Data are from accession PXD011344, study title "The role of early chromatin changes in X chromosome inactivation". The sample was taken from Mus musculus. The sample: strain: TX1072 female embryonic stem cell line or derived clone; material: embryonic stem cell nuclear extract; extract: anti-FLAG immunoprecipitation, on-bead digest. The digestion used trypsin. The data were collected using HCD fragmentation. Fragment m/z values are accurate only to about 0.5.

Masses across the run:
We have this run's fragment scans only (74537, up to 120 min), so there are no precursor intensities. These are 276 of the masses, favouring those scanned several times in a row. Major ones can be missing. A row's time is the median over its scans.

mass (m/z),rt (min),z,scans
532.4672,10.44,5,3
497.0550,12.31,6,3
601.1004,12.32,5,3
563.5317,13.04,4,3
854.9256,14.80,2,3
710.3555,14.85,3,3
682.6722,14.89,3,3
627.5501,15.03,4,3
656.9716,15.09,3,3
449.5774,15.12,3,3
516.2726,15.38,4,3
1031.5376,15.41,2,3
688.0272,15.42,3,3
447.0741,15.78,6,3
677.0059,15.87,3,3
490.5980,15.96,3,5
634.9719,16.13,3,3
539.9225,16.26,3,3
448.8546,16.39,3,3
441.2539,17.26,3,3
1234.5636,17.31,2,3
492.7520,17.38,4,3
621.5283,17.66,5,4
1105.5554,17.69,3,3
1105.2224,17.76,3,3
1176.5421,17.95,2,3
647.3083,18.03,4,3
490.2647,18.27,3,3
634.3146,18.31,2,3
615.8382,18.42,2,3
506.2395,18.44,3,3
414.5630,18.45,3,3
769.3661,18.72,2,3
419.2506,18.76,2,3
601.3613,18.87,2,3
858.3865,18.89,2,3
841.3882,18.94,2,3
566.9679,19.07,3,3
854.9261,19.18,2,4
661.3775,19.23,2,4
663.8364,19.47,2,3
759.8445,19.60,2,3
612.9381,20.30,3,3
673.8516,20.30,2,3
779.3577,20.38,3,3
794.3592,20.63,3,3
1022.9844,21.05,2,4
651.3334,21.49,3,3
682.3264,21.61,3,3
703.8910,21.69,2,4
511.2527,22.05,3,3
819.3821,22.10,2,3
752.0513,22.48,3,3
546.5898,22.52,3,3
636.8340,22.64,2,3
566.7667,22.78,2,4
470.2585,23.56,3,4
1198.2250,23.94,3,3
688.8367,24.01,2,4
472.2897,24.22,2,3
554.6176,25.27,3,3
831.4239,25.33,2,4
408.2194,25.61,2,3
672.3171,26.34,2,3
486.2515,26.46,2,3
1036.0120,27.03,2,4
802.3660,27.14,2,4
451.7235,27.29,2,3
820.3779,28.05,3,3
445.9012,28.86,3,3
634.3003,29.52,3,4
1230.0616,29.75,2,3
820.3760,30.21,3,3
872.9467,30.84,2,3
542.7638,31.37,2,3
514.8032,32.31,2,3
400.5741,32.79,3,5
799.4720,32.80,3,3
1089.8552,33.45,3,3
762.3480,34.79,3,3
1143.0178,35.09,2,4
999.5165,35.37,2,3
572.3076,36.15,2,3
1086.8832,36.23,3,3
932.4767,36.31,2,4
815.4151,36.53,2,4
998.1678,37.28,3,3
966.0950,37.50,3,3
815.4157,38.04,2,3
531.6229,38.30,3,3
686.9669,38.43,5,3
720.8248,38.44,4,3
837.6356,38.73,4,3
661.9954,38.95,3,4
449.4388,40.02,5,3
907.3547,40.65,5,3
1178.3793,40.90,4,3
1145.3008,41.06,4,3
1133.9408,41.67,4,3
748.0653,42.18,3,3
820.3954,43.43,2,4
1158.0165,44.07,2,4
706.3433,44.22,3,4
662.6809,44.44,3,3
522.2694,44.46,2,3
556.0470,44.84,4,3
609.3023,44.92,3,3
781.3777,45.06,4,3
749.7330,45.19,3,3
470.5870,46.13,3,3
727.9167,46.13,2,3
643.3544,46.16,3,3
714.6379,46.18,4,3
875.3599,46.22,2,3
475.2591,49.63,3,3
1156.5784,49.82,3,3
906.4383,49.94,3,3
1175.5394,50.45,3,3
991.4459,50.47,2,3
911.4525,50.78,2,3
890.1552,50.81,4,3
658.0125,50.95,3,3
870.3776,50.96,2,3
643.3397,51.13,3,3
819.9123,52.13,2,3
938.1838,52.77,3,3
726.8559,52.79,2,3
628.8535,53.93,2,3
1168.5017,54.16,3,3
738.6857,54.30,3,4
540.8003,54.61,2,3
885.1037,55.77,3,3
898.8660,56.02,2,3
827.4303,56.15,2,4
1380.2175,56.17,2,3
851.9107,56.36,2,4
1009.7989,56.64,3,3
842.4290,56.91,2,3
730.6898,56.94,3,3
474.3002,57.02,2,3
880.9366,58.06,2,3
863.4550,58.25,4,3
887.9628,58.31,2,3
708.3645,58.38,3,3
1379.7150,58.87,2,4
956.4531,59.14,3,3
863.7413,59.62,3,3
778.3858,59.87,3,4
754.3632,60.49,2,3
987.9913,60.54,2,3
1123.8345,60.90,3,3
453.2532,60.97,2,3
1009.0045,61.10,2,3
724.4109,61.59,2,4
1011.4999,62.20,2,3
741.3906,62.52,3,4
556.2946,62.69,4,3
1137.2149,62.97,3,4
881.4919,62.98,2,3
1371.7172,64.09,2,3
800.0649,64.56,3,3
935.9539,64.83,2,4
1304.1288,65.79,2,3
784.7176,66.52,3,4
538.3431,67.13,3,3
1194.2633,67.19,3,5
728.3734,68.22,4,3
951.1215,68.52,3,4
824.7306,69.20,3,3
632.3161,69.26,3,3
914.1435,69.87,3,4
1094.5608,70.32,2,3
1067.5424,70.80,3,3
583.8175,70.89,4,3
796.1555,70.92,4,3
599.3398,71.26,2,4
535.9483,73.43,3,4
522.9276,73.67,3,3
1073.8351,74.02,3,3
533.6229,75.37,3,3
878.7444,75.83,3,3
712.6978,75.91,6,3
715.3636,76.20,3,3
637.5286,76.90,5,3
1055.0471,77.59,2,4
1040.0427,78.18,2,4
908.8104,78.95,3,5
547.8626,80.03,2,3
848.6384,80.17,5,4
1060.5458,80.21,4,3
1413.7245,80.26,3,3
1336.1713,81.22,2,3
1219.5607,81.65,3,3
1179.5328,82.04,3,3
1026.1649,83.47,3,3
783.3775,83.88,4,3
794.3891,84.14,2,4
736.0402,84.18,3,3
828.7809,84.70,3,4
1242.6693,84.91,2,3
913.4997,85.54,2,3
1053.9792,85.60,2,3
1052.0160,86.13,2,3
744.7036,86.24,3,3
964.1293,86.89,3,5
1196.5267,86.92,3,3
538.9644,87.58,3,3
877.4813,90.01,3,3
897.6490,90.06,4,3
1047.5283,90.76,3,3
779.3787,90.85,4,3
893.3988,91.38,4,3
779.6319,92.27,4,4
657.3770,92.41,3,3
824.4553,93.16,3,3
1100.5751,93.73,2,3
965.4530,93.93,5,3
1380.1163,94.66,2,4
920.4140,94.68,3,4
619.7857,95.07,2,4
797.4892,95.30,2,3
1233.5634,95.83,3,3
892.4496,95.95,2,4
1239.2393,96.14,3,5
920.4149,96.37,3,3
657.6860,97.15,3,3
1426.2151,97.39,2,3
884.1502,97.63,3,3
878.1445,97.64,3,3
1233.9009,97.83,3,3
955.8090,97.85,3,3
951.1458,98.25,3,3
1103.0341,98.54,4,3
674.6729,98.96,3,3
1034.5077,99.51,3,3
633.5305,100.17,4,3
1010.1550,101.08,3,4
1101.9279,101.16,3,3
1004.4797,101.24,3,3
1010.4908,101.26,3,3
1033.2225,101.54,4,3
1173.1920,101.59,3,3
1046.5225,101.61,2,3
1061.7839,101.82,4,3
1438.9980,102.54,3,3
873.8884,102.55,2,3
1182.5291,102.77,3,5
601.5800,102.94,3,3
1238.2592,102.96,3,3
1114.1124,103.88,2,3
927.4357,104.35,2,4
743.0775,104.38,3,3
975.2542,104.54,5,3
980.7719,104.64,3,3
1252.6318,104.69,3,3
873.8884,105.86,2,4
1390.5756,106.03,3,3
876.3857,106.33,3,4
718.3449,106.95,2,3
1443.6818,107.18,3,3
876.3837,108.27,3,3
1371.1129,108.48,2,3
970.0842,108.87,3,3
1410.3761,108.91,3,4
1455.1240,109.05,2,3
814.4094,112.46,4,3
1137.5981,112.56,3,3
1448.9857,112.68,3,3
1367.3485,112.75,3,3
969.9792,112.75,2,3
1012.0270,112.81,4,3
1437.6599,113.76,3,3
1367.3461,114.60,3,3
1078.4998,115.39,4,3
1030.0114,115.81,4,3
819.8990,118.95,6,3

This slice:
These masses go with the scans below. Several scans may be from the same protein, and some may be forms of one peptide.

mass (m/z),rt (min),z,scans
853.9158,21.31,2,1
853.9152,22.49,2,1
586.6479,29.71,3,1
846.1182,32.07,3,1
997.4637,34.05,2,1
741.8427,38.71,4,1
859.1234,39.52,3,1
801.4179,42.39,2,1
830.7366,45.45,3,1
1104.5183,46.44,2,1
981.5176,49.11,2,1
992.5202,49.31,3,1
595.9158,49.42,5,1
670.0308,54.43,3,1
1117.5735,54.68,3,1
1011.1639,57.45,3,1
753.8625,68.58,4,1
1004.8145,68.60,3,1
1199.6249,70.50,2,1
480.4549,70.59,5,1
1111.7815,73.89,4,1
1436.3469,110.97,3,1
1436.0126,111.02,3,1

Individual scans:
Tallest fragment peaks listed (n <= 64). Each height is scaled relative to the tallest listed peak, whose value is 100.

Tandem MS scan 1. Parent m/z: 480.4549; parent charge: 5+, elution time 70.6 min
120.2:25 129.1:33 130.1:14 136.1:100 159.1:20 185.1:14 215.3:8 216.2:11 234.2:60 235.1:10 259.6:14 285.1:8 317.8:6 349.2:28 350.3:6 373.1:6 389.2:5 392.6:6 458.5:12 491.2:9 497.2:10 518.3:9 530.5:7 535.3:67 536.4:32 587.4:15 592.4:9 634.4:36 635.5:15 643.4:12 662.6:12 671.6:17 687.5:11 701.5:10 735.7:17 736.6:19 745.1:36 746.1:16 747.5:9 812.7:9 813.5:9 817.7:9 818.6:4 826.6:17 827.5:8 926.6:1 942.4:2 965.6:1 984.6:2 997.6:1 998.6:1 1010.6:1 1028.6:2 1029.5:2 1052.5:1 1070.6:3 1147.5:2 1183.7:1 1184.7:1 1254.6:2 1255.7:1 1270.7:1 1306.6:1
Rank 1: KETFHGLKELAFSYLVWDSK (high, 99%)
Protein: LINE-1 type transposase domain-containing protein 1 (L1td1, Q587J6)
Peak labels: 234.2: y(2) +SK, 349.2: y(3) +D, 535.3: y(4) +W, 634.4: y(5) +V, 317.8: y(5) 2+, 747.5: y(6) +L, 643.4: b(5), 813.5: b(7) +GL, 1070.6: b(9) +KE, 1183.7: b(10) +L, 592.4: b(10) 2+, 701.5: b(12) 2+ +AF, 745.1: b(13) 2+ +S, 497.2: b(13) 3+, 826.6: b(14) 2+ +Y, 129.1: y(1)-H2O, 216.2: y(2)-H2O, 518.3: y(4)-NH3, 817.7: b(14)-H2O 2+, 120.2: Imm-F, 136.1: Imm-Y, 159.1: Imm-W, 350.3: y(3) 13C, 536.4: y(4) 13C, 635.5: y(5) 13C, 1184.7: b(10) 13C

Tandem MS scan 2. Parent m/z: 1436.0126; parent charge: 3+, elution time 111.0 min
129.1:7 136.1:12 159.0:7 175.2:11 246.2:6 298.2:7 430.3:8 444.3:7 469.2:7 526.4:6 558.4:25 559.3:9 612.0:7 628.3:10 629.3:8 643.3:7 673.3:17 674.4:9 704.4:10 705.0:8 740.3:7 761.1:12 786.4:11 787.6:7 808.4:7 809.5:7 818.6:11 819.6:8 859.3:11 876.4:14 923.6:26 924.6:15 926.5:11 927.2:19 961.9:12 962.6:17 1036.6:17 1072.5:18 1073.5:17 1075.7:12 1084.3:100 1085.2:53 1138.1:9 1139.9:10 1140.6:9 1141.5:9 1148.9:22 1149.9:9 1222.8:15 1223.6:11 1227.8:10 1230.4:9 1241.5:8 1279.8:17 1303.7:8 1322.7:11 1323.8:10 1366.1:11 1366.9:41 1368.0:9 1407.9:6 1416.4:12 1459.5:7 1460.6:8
Rank 1: VSEQNDADNVSVMSVSSNFEPFATDDLGNTVIHLDQALAR (high, 99%)
Protein: Pericentriolar material 1 protein (Pcm1, Q9R0L6)
Peak labels: 175.2: y(1) +R, 246.2: y(2) +A, 430.3: y(4) +AL, 558.4: y(5) +Q, 786.4: y(7) +LD, 923.6: y(8) +H, 1036.6: y(9) +I, 1407.9: y(13), 704.4: y(13) 2+, 761.1: y(14) 2+ +L, 818.6: y(15) 2+ +D, 926.5: y(17) 2+ +TD, 1084.3: y(20) 2+ +PFA, 1148.9: y(21) 2+ +E, 1322.7: y(24) 2+ +SNF, 1366.1: y(25) 2+ +S, 444.3: b(4), 859.3: b(8), 1072.5: b(10) +NV, 1139.9: y(21)-H2O 2+, 298.2: b(3)-H2O, 1241.5: b(12)-NH3, 673.3: b(6) or y(6), 559.3: y(5) 13C, 787.6: y(7) 13C, 924.6: y(8) 13C

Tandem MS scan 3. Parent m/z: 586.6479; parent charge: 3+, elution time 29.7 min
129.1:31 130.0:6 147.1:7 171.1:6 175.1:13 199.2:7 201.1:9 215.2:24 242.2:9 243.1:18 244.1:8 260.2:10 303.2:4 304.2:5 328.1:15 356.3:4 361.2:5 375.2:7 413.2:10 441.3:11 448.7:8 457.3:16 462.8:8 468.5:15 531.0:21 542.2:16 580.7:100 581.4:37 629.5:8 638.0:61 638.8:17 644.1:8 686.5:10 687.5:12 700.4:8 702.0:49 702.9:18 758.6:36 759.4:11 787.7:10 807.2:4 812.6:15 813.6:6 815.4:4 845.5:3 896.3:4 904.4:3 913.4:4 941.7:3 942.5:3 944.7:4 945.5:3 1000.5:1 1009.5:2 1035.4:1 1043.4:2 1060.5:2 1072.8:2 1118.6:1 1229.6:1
Rank 1: ELLKDVFPQNEGGRR (high, 99%)
Protein: LINE-1 type transposase domain-containing protein 1 (L1td1, Q587J6)
Peak labels: 175.1: y(1) +R, 913.4: y(8), 457.3: y(8) 2+, 1060.5: y(9) +F, 531.0: y(9) 2+, 638.0: y(11) 2+ +DV, 702.0: y(12) 2+ +K, 468.5: y(12) 3+, 758.6: y(13) 2+ +L, 243.1: b(2) +EL, 356.3: b(3) +L, 845.5: b(7), 942.5: b(8) +P, 896.3: y(8)-NH3, 215.2: a(2), 328.1: a(3)

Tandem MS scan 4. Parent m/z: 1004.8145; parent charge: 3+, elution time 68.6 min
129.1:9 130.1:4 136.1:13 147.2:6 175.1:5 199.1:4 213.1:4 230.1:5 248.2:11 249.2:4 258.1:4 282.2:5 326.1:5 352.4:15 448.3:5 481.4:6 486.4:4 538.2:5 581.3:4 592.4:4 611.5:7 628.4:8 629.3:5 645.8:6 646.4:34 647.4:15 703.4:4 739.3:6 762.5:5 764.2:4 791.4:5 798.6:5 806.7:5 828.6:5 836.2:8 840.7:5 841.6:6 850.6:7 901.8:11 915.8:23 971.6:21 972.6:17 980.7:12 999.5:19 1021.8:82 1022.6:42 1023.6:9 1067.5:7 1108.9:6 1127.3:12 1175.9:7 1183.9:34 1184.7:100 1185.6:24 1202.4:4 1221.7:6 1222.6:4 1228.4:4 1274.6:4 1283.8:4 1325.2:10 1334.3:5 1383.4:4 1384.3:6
Rank 1: RRQFDEESLESFSSMPDPIDPTTVTK (fairly high, 90%)
Protein: Pericentriolar material 1 protein (Pcm1, Q9R0L6)
Peak labels: 147.2: y(1) +K, 248.2: y(2) +T, 448.3: y(4) +TV, 646.4: y(6) +PT, 971.6: y(9) +PID, 486.4: y(9) 2+, 592.4: y(11) 2+ +PD, 703.4: b(5), 352.4: b(5) 2+, 481.4: b(7) 2+ +EE, 581.3: b(9) 2+ +SL, 645.8: b(10) 2+ +E, 806.7: b(13) 2+ +SFS, 915.8: b(15) 2+ +SM, 1021.8: b(17) 2+ +PD, 1383.4: b(24) 2+, 230.1: y(2)-H2O, 628.4: y(6)-H2O, 129.1: a(1) or y(1)-H2O, 1183.9: y(11) or b(20) 2+, 647.4: y(6) 13C

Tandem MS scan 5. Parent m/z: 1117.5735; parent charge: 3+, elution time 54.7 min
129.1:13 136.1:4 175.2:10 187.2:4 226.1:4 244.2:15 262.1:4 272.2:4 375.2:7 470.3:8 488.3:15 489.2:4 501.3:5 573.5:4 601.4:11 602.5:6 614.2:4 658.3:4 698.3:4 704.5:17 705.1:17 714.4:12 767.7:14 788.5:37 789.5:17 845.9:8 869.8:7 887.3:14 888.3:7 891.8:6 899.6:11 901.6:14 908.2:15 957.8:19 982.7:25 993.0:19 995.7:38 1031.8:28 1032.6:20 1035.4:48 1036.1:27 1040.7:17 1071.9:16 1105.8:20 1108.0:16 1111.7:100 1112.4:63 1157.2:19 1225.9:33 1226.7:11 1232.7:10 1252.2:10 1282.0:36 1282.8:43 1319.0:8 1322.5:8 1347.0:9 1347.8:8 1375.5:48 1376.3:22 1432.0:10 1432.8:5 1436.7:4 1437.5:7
Rank 1: MDKLLGELHNLRDQ(deam)HLNNSSFVPSTSLQR (low, 40%); alternatively MDKLLGELHN(deam)LRDQHLNNSSFVPSTSLQR (very low, 30%); alternatively MDKLLGELHNLRDQHLNNSSFVPSTSLQR via the M+1 peak (very low, 10%); alternatively something unlisted (very low, 20%)
Protein: Pericentriolar material 1 protein (Pcm1, Q9R0L6), if the peptide is right
Peak labels (first sequence): 175.2: y(1) +R, 788.5: y(7), 887.3: y(8) +V, 1322.5: y(12), 1436.7: y(13) +N, 1225.9: y(21) 2+, 1282.8: y(22) 2+ +L, 1347.0: y(23) 2+ +E, 1375.5: y(24) 2+ +G, 1432.0: y(25) 2+ +L, 993.0: y(26) 3+ +L, 375.2: b(3) +MDK, 488.3: b(4) +L, 601.4: b(5) +L, 658.3: b(6) +G, 901.6: b(15) 2+, 1071.9: b(18) 2+ +LNN, 1232.7: b(21) 2+ +SSF, 1282.0: b(22) 2+ +V, 899.6: y(16)-H2O 2+, 470.3: b(4)-H2O, 573.5: a(5), 957.8: b(16) 2+ or y(17)-NH3 2+, 1111.7: p-H2O 3+, 489.2: b(4) 13C, 789.5: y(7) 13C, 888.3: y(8) 13C

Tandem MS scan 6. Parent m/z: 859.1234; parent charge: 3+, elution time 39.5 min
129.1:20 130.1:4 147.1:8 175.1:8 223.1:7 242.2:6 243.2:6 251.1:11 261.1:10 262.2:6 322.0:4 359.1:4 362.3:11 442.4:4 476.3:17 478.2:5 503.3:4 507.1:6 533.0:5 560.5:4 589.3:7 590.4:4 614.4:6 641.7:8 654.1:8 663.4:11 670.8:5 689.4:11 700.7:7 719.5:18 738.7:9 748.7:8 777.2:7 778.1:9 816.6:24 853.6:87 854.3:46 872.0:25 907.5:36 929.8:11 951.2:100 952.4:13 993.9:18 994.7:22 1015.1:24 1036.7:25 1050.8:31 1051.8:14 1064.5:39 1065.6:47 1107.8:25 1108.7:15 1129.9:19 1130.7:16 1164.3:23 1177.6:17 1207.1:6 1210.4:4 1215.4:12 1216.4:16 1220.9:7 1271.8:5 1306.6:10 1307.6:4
Rank 1: RQLSENRKPFNFLPMQINTNK (high, 99%)
Protein: Pericentriolar material 1 protein (Pcm1, Q9R0L6)
Peak labels: 147.1: y(1) +K, 261.1: y(2) +N, 362.3: y(3) +T, 476.3: y(4) +N, 589.3: y(5) +I, 1210.4: y(20) 2+, 614.4: b(5), 929.8: b(15) 2+, 993.9: b(16) 2+ +Q, 663.4: b(16) 3+, 1050.8: b(17) 2+ +I, 1107.8: b(18) 2+ +N, 1215.4: b(20) 2+ +TN, 129.1: a(1) or y(1)-H2O, 853.6: p-H2O 3+

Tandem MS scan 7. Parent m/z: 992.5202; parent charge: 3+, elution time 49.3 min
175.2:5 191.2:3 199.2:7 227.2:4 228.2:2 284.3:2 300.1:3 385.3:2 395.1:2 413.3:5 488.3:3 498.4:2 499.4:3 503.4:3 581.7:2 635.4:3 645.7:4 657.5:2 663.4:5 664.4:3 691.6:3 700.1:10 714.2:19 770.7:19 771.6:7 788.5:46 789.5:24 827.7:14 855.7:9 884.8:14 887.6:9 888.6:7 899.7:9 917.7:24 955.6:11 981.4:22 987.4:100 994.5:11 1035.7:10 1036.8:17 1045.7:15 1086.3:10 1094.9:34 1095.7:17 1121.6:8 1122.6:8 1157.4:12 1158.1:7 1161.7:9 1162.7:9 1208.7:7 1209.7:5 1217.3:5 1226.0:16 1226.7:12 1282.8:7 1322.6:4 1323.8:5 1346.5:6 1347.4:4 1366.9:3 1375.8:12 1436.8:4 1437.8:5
Rank 1: LLGELHNLRDQHLNNSSFVPSTSLQR (high, 99%)
Protein: Pericentriolar material 1 protein (Pcm1, Q9R0L6)
Peak labels: 175.2: y(1) +R, 503.4: y(4) +SLQ, 788.5: y(7) +PST, 887.6: y(8) +V, 1121.6: y(10) +SF, 1208.7: y(11) +S, 1322.6: y(12) +N, 1436.8: y(13) +N, 1157.4: y(20) 2+, 1226.0: y(21) 2+ +H, 227.2: b(2) +LL, 284.3: b(3) +G, 413.3: b(4) +E, 663.4: b(6) +LH, 1161.7: b(10), 714.2: b(12) 2+ +QH, 770.7: b(13) 2+ +L, 827.7: b(14) 2+ +N, 884.8: b(15) 2+ +N, 1094.9: b(19) 2+, 199.2: a(2), 498.4: a(5), 635.4: a(6), 789.5: y(7) 13C, 1209.7: y(11) 13C

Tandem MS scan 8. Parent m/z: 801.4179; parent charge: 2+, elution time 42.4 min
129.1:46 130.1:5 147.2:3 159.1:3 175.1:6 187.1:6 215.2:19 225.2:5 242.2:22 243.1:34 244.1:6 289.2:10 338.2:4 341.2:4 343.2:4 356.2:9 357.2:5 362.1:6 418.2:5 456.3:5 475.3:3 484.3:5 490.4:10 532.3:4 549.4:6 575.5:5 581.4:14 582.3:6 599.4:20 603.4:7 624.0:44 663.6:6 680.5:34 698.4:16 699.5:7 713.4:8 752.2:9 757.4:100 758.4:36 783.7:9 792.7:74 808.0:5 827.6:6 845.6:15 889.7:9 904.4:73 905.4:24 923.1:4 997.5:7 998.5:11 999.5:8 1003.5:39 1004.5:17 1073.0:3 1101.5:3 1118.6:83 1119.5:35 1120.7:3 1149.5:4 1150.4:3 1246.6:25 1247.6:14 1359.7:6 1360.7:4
Relative to scan 3, the neutral mass is about 156.10 Da lighter. Shared peaks include scan 3's b(2), b(3), b(7) and y(1). Moved by the same mass, divided by the ion's charge: scan 3's y(8) to 757.4 (y(7) here), y(9) to 904.4 (y(8) here), y(12) 2+ to 624.0 (y(11) 2+ here), y(13) 2+ to 680.5 (y(12) 2+ here).
Rank 1: ELLKDVFPQNEGGR (high, 99%)
Protein: LINE-1 type transposase domain-containing protein 1 (L1td1, Q587J6)
Peak labels: 175.1: y(1) +R, 289.2: y(3) +GG, 418.2: y(4) +E, 532.3: y(5) +N, 757.4: y(7) +PQ, 904.4: y(8) +F, 1003.5: y(9) +V, 1118.6: y(10) +D, 1246.6: y(11) +K, 624.0: y(11) 2+, 1359.7: y(12) +L, 680.5: y(12) 2+, 243.1: b(2) +EL, 356.2: b(3) +L, 484.3: b(4) +K, 599.4: b(5) +D, 698.4: b(6) +V, 845.6: b(7) +F, 1101.5: y(10)-NH3, 225.2: b(2)-H2O, 338.2: b(3)-H2O, 581.4: b(5)-H2O, 827.6: b(7)-H2O, 456.3: a(4), 215.2: a(2) or y(2)-NH3, 792.7: p-H2O 2+, 699.5: b(6) 13C, 758.4: y(7) 13C, 905.4: y(8) 13C, 1004.5: y(9) 13C, 1119.5: y(10) 13C, 1247.6: y(11) 13C, 1360.7: y(12) 13C

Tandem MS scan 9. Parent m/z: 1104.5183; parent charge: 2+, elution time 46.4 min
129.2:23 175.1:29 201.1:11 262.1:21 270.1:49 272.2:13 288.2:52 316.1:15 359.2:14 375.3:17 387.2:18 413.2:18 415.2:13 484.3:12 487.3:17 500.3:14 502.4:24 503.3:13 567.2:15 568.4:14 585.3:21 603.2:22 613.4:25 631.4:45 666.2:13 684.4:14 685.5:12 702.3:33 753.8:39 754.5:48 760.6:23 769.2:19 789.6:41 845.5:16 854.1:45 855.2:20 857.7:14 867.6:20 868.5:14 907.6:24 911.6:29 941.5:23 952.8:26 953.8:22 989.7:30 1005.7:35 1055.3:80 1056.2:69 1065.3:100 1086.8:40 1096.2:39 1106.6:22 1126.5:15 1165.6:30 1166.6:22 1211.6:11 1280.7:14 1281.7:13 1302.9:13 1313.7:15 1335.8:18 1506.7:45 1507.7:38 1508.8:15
Rank 1: SSLVDEAPEDEEFEQKISR (high, 99%)
Protein: Pericentriolar material 1 protein (Pcm1, Q9R0L6)
Peak labels: 262.1: y(2) +SR, 375.3: y(3) +I, 631.4: y(5) +QK, 760.6: y(6) +E, 907.6: y(7) +F, 1165.6: y(9) +EE, 1280.7: y(10) +D, 1506.7: y(12) +PE, 753.8: y(12) 2+, 789.6: y(13) 2+ +A, 854.1: y(14) 2+ +E, 911.6: y(15) 2+ +D, 288.2: b(3) +SSL, 387.2: b(4) +V, 502.4: b(5) +D, 702.3: b(7) +EA, 484.3: b(5)-H2O, 684.4: b(7)-H2O, 359.2: a(4), 175.1: b(2) or y(1), 613.4: y(5)-H2O or b(6)-H2O, 1166.6: y(9) 13C, 1281.7: y(10) 13C, 1507.7: y(12) 13C

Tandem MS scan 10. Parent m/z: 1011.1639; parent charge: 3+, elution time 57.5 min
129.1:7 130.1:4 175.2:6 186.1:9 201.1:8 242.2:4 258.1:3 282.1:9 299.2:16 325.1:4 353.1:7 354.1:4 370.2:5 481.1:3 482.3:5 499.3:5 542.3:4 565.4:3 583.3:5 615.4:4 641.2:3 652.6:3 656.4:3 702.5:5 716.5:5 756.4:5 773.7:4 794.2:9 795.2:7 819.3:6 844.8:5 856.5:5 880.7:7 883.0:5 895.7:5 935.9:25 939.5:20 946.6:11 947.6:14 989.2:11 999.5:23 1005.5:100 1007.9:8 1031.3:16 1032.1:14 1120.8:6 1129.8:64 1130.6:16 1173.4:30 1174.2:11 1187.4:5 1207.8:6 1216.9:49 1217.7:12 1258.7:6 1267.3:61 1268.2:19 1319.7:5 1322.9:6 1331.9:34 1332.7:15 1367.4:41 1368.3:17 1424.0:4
Rank 1: QGLAETSSPVAISLRSDGSENLCTPQQSR (high, 99%)
Protein: Pericentriolar material 1 protein (Pcm1, Q9R0L6)
Peak labels: 175.2: y(1) +R, 615.4: y(5), 716.5: y(6) +T, 819.3: y(7) +C, 1319.7: y(12), 939.5: y(17) 2+, 1031.3: y(19) 2+ +AI, 1129.8: y(21) 2+ +PV, 1173.4: y(22) 2+ +S, 1216.9: y(23) 2+ +S, 1267.3: y(24) 2+ +T, 1331.9: y(25) 2+ +E, 1367.4: y(26) 2+ +A, 1424.0: y(27) 2+ +L, 186.1: b(2) +QG, 299.2: b(3) +L, 370.2: b(4) +A, 499.3: b(5) +E, 282.1: b(3)-NH3, 353.1: b(4)-NH3, 482.3: b(5)-NH3, 583.3: b(6)-NH3, 1005.5: p-H2O 3+

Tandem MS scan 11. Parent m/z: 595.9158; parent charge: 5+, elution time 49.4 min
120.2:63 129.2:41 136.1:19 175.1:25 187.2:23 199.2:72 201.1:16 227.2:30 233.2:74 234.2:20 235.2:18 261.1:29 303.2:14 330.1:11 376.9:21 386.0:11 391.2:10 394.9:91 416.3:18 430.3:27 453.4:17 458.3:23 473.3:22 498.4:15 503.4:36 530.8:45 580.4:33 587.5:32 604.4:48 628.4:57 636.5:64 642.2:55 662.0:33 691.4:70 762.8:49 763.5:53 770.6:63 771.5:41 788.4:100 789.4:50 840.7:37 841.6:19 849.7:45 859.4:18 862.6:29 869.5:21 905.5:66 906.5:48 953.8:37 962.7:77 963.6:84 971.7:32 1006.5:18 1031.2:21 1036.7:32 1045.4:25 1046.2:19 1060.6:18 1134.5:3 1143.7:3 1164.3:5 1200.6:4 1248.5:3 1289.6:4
Same neutral mass as scan 7, in a different charge state and at about the same time. Shared peaks include that scan's b(2), b(13) 2+, y(1), y(4) and y(7).
Rank 1: LLGELHNLRDQHLNNSSFVPSTSLQR (high, 99%)
Protein: Pericentriolar material 1 protein (Pcm1, Q9R0L6)
Peak labels: 175.1: y(1) +R, 303.2: y(2) +Q, 416.3: y(3) +L, 503.4: y(4) +S, 604.4: y(5) +T, 691.4: y(6) +S, 788.4: y(7) +P, 394.9: y(7) 2+, 662.0: y(12) 2+, 227.2: b(2) +LL, 1289.6: b(11), 770.6: b(13) 2+ +HL, 971.7: b(17) 2+, 1045.4: b(18) 2+ +F, 869.5: y(8)-H2O, 962.7: b(17)-H2O 2+, 199.2: a(2), 498.4: a(5), 862.6: a(8), 120.2: Imm-F, 789.4: y(7) 13C

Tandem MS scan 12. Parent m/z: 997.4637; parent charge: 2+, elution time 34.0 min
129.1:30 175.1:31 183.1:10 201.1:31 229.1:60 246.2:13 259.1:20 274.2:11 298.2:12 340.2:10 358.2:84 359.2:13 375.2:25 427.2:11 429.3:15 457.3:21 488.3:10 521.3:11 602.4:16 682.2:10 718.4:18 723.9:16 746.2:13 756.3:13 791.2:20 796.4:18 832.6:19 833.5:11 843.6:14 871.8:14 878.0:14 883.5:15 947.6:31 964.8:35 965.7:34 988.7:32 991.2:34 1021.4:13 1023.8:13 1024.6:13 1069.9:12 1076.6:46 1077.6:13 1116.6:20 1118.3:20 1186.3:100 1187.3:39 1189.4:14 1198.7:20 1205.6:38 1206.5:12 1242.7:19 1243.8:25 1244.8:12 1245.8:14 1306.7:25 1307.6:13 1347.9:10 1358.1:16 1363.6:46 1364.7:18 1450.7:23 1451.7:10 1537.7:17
Rank 1: VEELSSGTDEDTENLTVR (high, 99%)
Protein: LINE-1 type transposase domain-containing protein 1 (L1td1, Q587J6)
Peak labels: 175.1: y(1) +R, 274.2: y(2) +V, 375.2: y(3) +T, 488.3: y(4) +L, 602.4: y(5) +N, 832.6: y(7) +TE, 947.6: y(8) +D, 1076.6: y(9) +E, 883.5: y(16) 2+, 229.1: b(2) +VE, 358.2: b(3) +E, 340.2: b(3)-H2O, 201.1: a(2), 988.7: p-H2O 2+, 359.2: b(3) 13C, 833.5: y(7) 13C, 1077.6: y(9) 13C

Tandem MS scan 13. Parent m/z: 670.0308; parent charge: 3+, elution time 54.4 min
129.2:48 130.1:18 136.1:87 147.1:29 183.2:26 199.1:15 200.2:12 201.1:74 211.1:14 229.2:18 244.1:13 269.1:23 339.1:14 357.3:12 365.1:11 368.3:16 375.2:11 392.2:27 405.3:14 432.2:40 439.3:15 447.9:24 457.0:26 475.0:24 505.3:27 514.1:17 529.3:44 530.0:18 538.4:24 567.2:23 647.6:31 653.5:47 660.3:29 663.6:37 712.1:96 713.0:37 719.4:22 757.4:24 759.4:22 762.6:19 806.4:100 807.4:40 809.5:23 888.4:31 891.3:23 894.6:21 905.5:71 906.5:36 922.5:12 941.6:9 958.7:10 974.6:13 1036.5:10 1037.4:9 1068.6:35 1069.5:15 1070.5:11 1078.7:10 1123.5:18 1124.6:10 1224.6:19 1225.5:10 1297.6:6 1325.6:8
Rank 1: EVDKIKNIYVSDVLNMK (high, 99%)
Protein: LINE-1 type transposase domain-containing protein 1 (L1td1, Q587J6)
Peak labels: 147.1: y(1) +K, 392.2: y(3) +NM, 505.3: y(4) +L, 719.4: y(6) +DV, 806.4: y(7) +S, 905.5: y(8) +V, 1068.6: y(9) +Y, 229.2: b(2) +EV, 357.3: b(6) 2+, 129.2: y(1)-H2O, 375.2: y(3)-NH3, 211.1: b(2)-H2O, 567.2: b(5)-H2O, 201.1: a(2), 922.5: b(16)-H2O 2+ or b(8)-H2O, 136.1: Imm-Y, 807.4: y(7) 13C, 906.5: y(8) 13C, 1069.5: y(9) 13C

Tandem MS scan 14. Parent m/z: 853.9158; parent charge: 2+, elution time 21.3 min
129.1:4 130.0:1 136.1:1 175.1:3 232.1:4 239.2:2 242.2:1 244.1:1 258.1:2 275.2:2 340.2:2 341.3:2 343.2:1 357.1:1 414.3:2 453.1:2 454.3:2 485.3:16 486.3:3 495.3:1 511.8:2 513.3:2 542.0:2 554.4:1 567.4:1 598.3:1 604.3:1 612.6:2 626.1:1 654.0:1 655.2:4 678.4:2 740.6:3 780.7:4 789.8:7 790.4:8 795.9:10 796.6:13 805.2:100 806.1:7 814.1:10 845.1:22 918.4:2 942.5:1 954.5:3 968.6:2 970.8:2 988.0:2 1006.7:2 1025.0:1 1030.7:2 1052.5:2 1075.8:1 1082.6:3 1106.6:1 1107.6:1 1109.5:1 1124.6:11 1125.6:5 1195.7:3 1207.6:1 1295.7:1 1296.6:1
Rank 1: RVTNAISPESS(ph)PGVGR (medium, 80%); alternatively RVTNAISPES(ph)SPGVGR (very low, 5%); alternatively something unlisted (very low, 15%)
Too few site-determining ions to place the modification firmly.
Protein: Pericentriolar material 1 protein (Pcm1, Q9R0L6)
Peak labels (first sequence): 175.1: y(1) +R, 232.1: y(2) +G, 485.3: y(5) +PGV, 968.6: b(9), 554.4: y(6)-H3PO4, 954.5: y(10)-H3PO4, 454.3: b(4)-NH3, 1124.6: b(11)-H3PO4, 129.1: a(1), 805.2: p-H3PO4 2+, 845.1: p-H2O 2+, 486.3: y(5) 13C, 1125.6: b(11)-H3PO4 13C

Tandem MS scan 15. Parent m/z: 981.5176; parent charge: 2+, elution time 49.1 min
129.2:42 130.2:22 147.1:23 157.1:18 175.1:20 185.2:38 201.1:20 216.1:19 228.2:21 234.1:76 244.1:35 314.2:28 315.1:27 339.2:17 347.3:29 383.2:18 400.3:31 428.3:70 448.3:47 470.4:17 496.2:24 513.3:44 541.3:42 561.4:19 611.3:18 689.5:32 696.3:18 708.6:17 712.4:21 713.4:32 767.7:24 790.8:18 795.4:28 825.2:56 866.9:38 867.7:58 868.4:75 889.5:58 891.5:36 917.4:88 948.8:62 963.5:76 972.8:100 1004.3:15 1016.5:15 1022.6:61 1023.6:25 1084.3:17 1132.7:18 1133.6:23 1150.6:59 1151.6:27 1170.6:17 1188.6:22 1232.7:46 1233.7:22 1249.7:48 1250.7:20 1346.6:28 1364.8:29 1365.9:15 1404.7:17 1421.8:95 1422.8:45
Rank 1: IAENLGDVQMSDKITISK (high, 99%)
Protein: Mitochondrial disaggregase (Clpb, Q60649)
Peak labels: 147.1: y(1) +K, 234.1: y(2) +S, 347.3: y(3) +I, 448.3: y(4) +T, 561.4: y(5) +I, 689.5: y(6) +K, 891.5: y(8) +SD, 1022.6: y(9) +M, 1150.6: y(10) +Q, 1249.7: y(11) +V, 1364.8: y(12) +D, 1421.8: y(13) +G, 825.2: y(15) 2+ +NL, 889.5: y(16) 2+ +E, 185.2: b(2) +IA, 314.2: b(3) +E, 428.3: b(4) +N, 541.3: b(5) +L, 713.4: b(7) +GD, 129.2: y(1)-H2O, 216.1: y(2)-H2O, 1132.7: y(10)-H2O, 1133.6: y(10)-NH3, 1346.6: y(12)-H2O, 1404.7: y(13)-NH3, 696.3: b(7)-NH3, 795.4: b(8)-NH3, 157.1: a(2), 400.3: a(4), 513.3: a(5), 972.8: p-H2O 2+, 1023.6: y(9) 13C, 1151.6: y(10) 13C, 1250.7: y(11) 13C, 1365.9: y(12) 13C, 1422.8: y(13) 13C

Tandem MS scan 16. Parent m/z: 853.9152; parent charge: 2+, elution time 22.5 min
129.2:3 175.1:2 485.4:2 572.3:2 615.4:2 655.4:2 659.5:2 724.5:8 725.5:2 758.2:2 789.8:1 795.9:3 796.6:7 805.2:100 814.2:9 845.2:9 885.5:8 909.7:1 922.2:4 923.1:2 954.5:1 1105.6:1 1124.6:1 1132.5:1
Rank 1: RVTNAIS(ph)PESSPGVGR (fairly high, 85%); alternatively something unlisted (very low, 15%)
Protein: Pericentriolar material 1 protein (Pcm1, Q9R0L6)
Peak labels: 175.1: y(1) +R, 485.4: y(5), 659.5: y(7) +SS, 885.5: y(9) +PE, 655.4: b(6), 954.5: y(10)-H3PO4, 724.5: b(7)-H3PO4, 1124.6: b(11)-H3PO4, 129.2: a(1), 805.2: p-H3PO4 2+, 845.2: p-H2O 2+, 725.5: b(7)-H3PO4 13C

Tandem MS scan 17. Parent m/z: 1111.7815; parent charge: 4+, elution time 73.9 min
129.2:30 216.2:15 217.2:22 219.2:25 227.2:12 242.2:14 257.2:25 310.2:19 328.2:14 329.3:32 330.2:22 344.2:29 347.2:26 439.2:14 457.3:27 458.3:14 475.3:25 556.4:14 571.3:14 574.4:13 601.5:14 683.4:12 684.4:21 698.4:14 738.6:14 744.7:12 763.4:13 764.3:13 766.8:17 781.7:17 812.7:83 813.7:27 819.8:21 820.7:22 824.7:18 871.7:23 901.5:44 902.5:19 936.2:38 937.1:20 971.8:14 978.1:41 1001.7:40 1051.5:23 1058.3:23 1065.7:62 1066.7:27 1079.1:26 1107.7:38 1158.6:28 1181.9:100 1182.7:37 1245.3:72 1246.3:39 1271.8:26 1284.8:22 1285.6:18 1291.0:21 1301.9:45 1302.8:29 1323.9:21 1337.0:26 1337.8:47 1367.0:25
Rank 1: MIEEEQKNHLSGEICEMQTEELAGNSQILKEPETVGAQSI via the M+1 peak (medium, 80%); alternatively something unlisted (very low, 20%)
Protein: Pericentriolar material 1 protein (Pcm1, Q9R0L6), if the peptide is right
Peak labels: 219.2: y(2) +SI, 347.2: y(3) +Q, 475.3: y(5) +GA, 574.4: y(6) +V, 901.5: y(9) +PET, 1158.6: y(11) +KE, 1271.8: y(12) +L, 763.4: b(13) 2+, 871.7: b(15) 2+ +IC, 936.2: b(16) 2+ +E, 1001.7: b(17) 2+ +M, 1065.7: b(18) 2+ +Q, 1245.3: b(21) 2+ +TEE, 1301.9: b(22) 2+ +L, 1058.3: b(28) 3+, 1181.9: b(31) 3+ +LKE, 1323.9: b(35) 3+, 457.3: y(5)-H2O, 556.4: y(6)-H2O, 227.2: b(2)-H2O, 217.2: a(2), 978.1: b(26) 3+ or y(19) 2+, 902.5: y(9) 13C

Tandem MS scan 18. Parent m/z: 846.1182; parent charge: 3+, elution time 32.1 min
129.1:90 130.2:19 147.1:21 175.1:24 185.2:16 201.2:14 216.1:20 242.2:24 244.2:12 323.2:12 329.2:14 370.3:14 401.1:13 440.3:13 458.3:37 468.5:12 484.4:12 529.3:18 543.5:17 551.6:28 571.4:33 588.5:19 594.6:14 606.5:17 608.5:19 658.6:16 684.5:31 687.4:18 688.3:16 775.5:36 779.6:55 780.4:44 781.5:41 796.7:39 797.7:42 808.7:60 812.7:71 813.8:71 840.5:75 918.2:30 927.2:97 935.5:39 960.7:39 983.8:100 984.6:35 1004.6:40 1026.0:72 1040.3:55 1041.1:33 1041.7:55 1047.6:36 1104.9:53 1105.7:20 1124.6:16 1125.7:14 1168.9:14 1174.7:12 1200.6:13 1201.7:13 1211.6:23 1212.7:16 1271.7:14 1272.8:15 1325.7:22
Rank 1: ISKEILTQGQLNSTSGVNKESFR (high, 99%)
Protein: Lysine-specific demethylase 9 (Rsbn1, Q80T69)
Peak labels: 175.1: y(1) +R, 1124.6: y(10), 812.7: y(15) 2+, 927.2: y(17) 2+ +TQ, 983.8: y(18) 2+ +L, 1040.3: y(19) 2+ +I, 1104.9: y(20) 2+ +E, 1168.9: y(21) 2+ +K, 779.6: y(21) 3+, 808.7: y(22) 3+ +S, 201.2: b(2) +IS, 329.2: b(3) +K, 458.3: b(4) +E, 571.4: b(5) +I, 684.5: b(6) +L, 440.3: b(4)-H2O or y(7) 2+, 606.5: y(11) 2+ or b(11) 2+, 1211.6: y(11) or b(11), 1325.7: y(12) or b(12), 840.5: p-H2O 3+, 1125.7: y(10) 13C

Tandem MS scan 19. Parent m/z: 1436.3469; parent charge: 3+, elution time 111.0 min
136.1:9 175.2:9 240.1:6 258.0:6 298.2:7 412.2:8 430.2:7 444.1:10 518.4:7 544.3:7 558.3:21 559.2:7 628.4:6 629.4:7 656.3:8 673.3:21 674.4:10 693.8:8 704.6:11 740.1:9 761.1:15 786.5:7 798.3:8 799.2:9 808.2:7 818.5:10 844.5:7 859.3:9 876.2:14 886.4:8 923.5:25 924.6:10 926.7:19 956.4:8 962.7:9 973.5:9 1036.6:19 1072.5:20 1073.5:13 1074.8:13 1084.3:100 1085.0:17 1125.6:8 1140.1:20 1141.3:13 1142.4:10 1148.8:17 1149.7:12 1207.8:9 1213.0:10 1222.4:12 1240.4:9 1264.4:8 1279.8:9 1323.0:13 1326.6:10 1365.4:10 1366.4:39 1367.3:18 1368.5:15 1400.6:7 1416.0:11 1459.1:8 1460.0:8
Rank 1: VSEQNDADNVSVMSVSSNFEPFATDDLGNTVIHLDQALAR via the M+1 peak (medium, 80%); alternatively VSEQNDADNVSVMSVSSN(deam)FEPFATDDLGNTVIHLDQALAR (very low, 5%); alternatively something unlisted (very low, 15%)
Protein: Pericentriolar material 1 protein (Pcm1, Q9R0L6)
Peak labels (first sequence): 175.2: y(1) +R, 430.2: y(4) +ALA, 786.5: y(7) +LDQ, 923.5: y(8) +H, 1036.6: y(9) +I, 704.6: y(13) 2+, 761.1: y(14) 2+ +L, 818.5: y(15) 2+ +D, 926.7: y(17) 2+ +TD, 1084.3: y(20) 2+ +PFA, 1148.8: y(21) 2+ +E, 1222.4: y(22) 2+ +F, 1323.0: y(24) 2+ +SN, 1366.4: y(25) 2+ +S, 1416.0: y(26) 2+ +V, 1459.1: y(27) 2+ +S, 444.1: b(4), 859.3: b(8), 1072.5: b(10) +NV, 412.2: y(4)-H2O, 298.2: b(3)-H2O, 956.4: b(9)-NH3, 558.3: b(5) or y(5), 673.3: b(6) or y(6), 876.2: y(16) 2+ or y(24)-H2O 3+, 973.5: b(9) or y(27) 3+, 924.6: y(8) 13C, 1073.5: b(10) 13C

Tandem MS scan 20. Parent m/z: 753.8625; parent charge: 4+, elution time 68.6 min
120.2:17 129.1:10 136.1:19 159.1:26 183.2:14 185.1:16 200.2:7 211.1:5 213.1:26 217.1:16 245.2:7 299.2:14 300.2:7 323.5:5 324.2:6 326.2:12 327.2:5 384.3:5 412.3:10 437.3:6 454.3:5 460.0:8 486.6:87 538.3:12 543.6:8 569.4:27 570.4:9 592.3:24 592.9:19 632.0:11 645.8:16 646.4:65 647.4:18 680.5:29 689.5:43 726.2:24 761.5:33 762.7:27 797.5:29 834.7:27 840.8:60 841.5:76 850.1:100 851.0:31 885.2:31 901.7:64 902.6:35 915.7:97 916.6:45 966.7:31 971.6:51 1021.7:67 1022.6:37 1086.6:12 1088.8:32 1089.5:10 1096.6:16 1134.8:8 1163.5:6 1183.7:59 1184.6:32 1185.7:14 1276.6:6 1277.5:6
Same neutral mass as scan 4, in a different charge state and at about the same time. Shared peaks include scan 4's b(10) 2+, b(15) 2+, b(17) 2+, y(6), y(9), y(9) 2+ and y(11) 2+.
Rank 1: RRQFDEESLESFSSMPDPIDPTTVTK (fairly high, 90%)
Protein: Pericentriolar material 1 protein (Pcm1, Q9R0L6)
Peak labels: 646.4: y(6), 761.5: y(7) +D, 971.6: y(9) +PI, 486.6: y(9) 2+, 1086.6: y(10) +D, 1183.7: y(11) +P, 592.3: y(11) 2+, 645.8: b(10) 2+, 689.5: b(11) 2+ +S, 538.3: b(13) 3+ +FS, 850.1: b(14) 2+ +S, 915.7: b(15) 2+ +M, 1021.7: b(17) 2+ +PD, 1277.5: y(23)-H2O 2+, 797.5: b(13)-H2O 2+, 129.1: a(1) or y(1)-H2O, 120.2: Imm-F, 647.4: y(6) 13C, 1184.6: y(11) 13C

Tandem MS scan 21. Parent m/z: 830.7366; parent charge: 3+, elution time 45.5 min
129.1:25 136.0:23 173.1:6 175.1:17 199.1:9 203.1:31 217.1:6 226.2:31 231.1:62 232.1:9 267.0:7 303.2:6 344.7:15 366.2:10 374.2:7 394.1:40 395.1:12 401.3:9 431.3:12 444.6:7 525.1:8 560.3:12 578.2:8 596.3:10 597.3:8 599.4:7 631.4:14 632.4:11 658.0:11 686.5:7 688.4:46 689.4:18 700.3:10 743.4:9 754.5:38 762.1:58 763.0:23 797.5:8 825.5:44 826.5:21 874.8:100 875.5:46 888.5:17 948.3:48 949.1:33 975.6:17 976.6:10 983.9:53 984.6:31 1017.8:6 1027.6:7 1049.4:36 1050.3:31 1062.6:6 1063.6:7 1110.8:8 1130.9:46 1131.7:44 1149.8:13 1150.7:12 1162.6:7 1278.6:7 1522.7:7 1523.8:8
Rank 1: TEYMAFPKPFESSSSLGAEKQR (high, 99%)
Protein: Pericentriolar material 1 protein (Pcm1, Q9R0L6)
Peak labels: 175.1: y(1) +R, 303.2: y(2) +Q, 431.3: y(3) +K, 560.3: y(4) +E, 631.4: y(5) +A, 688.4: y(6) +G, 344.7: y(6) 2+, 401.3: y(7) 2+ +L, 888.5: y(8) +S, 975.6: y(9) +S, 1062.6: y(10) +S, 1278.6: y(12) +ES, 1522.7: y(14) +PF, 762.1: y(14) 2+, 874.8: y(16) 2+ +PK, 948.3: y(17) 2+ +F, 983.9: y(18) 2+ +A, 1049.4: y(19) 2+ +M, 1130.9: y(20) 2+ +Y, 797.5: y(21) 3+ +E, 231.1: b(2) +TE, 394.1: b(3) +Y, 525.1: b(4) +M, 596.3: b(5) +A, 743.4: b(6) +F, 578.2: b(5)-H2O, 203.1: a(2), 366.2: a(3), 1149.8: b(21)-H2O 2+ or y(11), 136.0: Imm-Y, 395.1: b(3) 13C, 689.4: y(6) 13C, 976.6: y(9) 13C, 1523.8: y(14) 13C

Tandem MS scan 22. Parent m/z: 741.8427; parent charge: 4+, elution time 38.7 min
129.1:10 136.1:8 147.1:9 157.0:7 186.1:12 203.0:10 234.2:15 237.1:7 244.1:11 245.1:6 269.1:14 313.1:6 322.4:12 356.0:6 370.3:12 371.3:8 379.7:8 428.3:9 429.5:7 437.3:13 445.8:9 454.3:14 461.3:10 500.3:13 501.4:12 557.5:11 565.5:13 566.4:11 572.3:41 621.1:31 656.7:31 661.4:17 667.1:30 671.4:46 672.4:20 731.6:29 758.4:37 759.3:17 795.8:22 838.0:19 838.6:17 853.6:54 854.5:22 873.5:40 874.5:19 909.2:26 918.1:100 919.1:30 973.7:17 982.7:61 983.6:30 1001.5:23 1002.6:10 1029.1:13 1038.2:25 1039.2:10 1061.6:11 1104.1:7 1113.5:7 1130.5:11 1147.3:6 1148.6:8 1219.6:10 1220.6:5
Rank 1: NVRSDVSDQEEDEESERCPVSINLSK (high, 99%)
Protein: Pericentriolar material 1 protein (Pcm1, Q9R0L6)
Peak labels: 147.1: y(1) +K, 234.2: y(2) +S, 461.3: y(4) +NL, 661.4: y(6) +SI, 667.1: y(12) 2+, 731.6: y(13) 2+ +E, 795.8: y(14) 2+ +E, 853.6: y(15) 2+ +D, 918.1: y(16) 2+ +E, 982.7: y(17) 2+ +E, 1104.1: y(19) 2+ +DQ, 370.3: b(3) +NVR, 572.3: b(5) +SD, 671.4: b(6) +V, 758.4: b(7) +S, 379.7: b(7) 2+, 873.5: b(8) +D, 437.3: b(8) 2+, 1001.5: b(9) +Q, 1130.5: b(10) +E, 129.1: y(1)-H2O, 1113.5: b(10)-NH3, 186.1: a(2) or b(3) 2+, 672.4: b(6) 13C, 759.3: b(7) 13C, 874.5: b(8) 13C, 1002.6: b(9) 13C

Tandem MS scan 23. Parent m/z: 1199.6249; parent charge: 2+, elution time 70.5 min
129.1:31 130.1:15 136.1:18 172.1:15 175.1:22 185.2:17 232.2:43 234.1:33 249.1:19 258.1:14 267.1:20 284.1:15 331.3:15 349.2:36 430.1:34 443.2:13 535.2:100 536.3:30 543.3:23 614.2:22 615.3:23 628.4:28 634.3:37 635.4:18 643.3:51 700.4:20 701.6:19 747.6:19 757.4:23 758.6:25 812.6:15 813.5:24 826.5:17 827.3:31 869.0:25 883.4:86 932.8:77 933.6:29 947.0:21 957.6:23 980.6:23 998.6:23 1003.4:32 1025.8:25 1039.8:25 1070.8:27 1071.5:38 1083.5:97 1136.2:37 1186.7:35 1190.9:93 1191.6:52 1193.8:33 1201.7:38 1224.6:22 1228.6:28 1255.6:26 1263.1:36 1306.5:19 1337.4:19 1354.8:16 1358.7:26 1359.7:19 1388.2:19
Same neutral mass as scan 1, in a different charge state and at about the same time. Recurring here: scan 1's b(5), b(7), b(14) 2+, y(2), y(3), y(4), y(5) and y(6).
Rank 1: KETFHGLKELAFSYLVWDSK (high, 99%)
Protein: LINE-1 type transposase domain-containing protein 1 (L1td1, Q587J6)
Peak labels: 234.1: y(2) +SK, 349.2: y(3) +D, 535.2: y(4) +W, 634.3: y(5) +V, 747.6: y(6) +L, 947.0: y(16) 2+, 1071.5: y(18) 2+ +TF, 258.1: b(2) +KE, 643.3: b(5) +TFH, 700.4: b(6) +G, 813.5: b(7) +L, 826.5: b(14) 2+, 1025.8: b(17) 2+ +LVW, 129.1: y(1)-H2O, 331.3: a(3), 615.3: a(5), 1190.9: p-H2O 2+, 136.1: Imm-Y, 536.3: y(4) 13C, 635.4: y(5) 13C

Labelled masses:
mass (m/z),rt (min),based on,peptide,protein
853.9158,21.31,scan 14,RVTNAISPESS(ph)PGVGR (site uncertain),Pcm1
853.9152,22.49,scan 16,RVTNAIS(ph)PESSPGVGR,Pcm1
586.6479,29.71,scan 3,ELLKDVFPQNEGGRR,L1td1
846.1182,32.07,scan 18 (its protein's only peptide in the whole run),ISKEILTQGQLNSTSGVNKESFR,Rsbn1 (rests on one peptide)
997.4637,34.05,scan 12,VEELSSGTDEDTENLTVR,L1td1
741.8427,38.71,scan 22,NVRSDVSDQEEDEESERCPVSINLSK,Pcm1
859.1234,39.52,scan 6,RQLSENRKPFNFLPMQINTNK,Pcm1
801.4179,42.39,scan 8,ELLKDVFPQNEGGR,L1td1
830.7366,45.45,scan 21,TEYMAFPKPFESSSSLGAEKQR,Pcm1
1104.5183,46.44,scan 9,SSLVDEAPEDEEFEQKISR,Pcm1
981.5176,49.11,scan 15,IAENLGDVQMSDKITISK,Clpb
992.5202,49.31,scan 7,LLGELHNLRDQHLNNSSFVPSTSLQR,Pcm1
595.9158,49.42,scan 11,LLGELHNLRDQHLNNSSFVPSTSLQR,Pcm1
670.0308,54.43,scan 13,EVDKIKNIYVSDVLNMK,L1td1
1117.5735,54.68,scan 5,MDKLLGELHNLRDQ(deam)HLNNSSFVPSTSLQR (only a guess),"Pcm1, if the peptide is right"
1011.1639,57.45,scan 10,QGLAETSSPVAISLRSDGSENLCTPQQSR,Pcm1
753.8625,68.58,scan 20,RRQFDEESLESFSSMPDPIDPTTVTK,Pcm1
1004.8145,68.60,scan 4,RRQFDEESLESFSSMPDPIDPTTVTK,Pcm1
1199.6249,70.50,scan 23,KETFHGLKELAFSYLVWDSK,L1td1
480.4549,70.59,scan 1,KETFHGLKELAFSYLVWDSK,L1td1
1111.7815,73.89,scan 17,MIEEEQKNHLSGEICEMQTEELAGNSQILKEPETVGAQSI via the M+1 peak (uncertain),"Pcm1, if the peptide is right"
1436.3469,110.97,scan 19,VSEQNDADNVSVMSVSSNFEPFATDDLGNTVIHLDQALAR via the M+1 peak (modification uncertain),Pcm1
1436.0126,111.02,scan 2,VSEQNDADNVSVMSVSSNFEPFATDDLGNTVIHLDQALAR,Pcm1

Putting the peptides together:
- Scans 1, 3, 8, 12, 13 and 23: 5 peptides of LINE-1 type transposase domain-containing protein 1 (L1td1, Q587J6). These scans cover residues 105-122, 271-285, 424-443 and 549-565 of its 782 residues.
- Scans 2, 4, 6, 7, 9, 10, 11, 14, 16, 19, 20, 21 and 22: 9 peptides of Pericentriolar material 1 protein (Pcm1, Q9R0L6). These scans cover residues 59-74, 132-152, 413-438, 644-662, 852-880, 1171-1192, 1247-1272, 1482-1521 and 1763-1788 of its 2025 residues. Scans 5 and 17 may belong here too.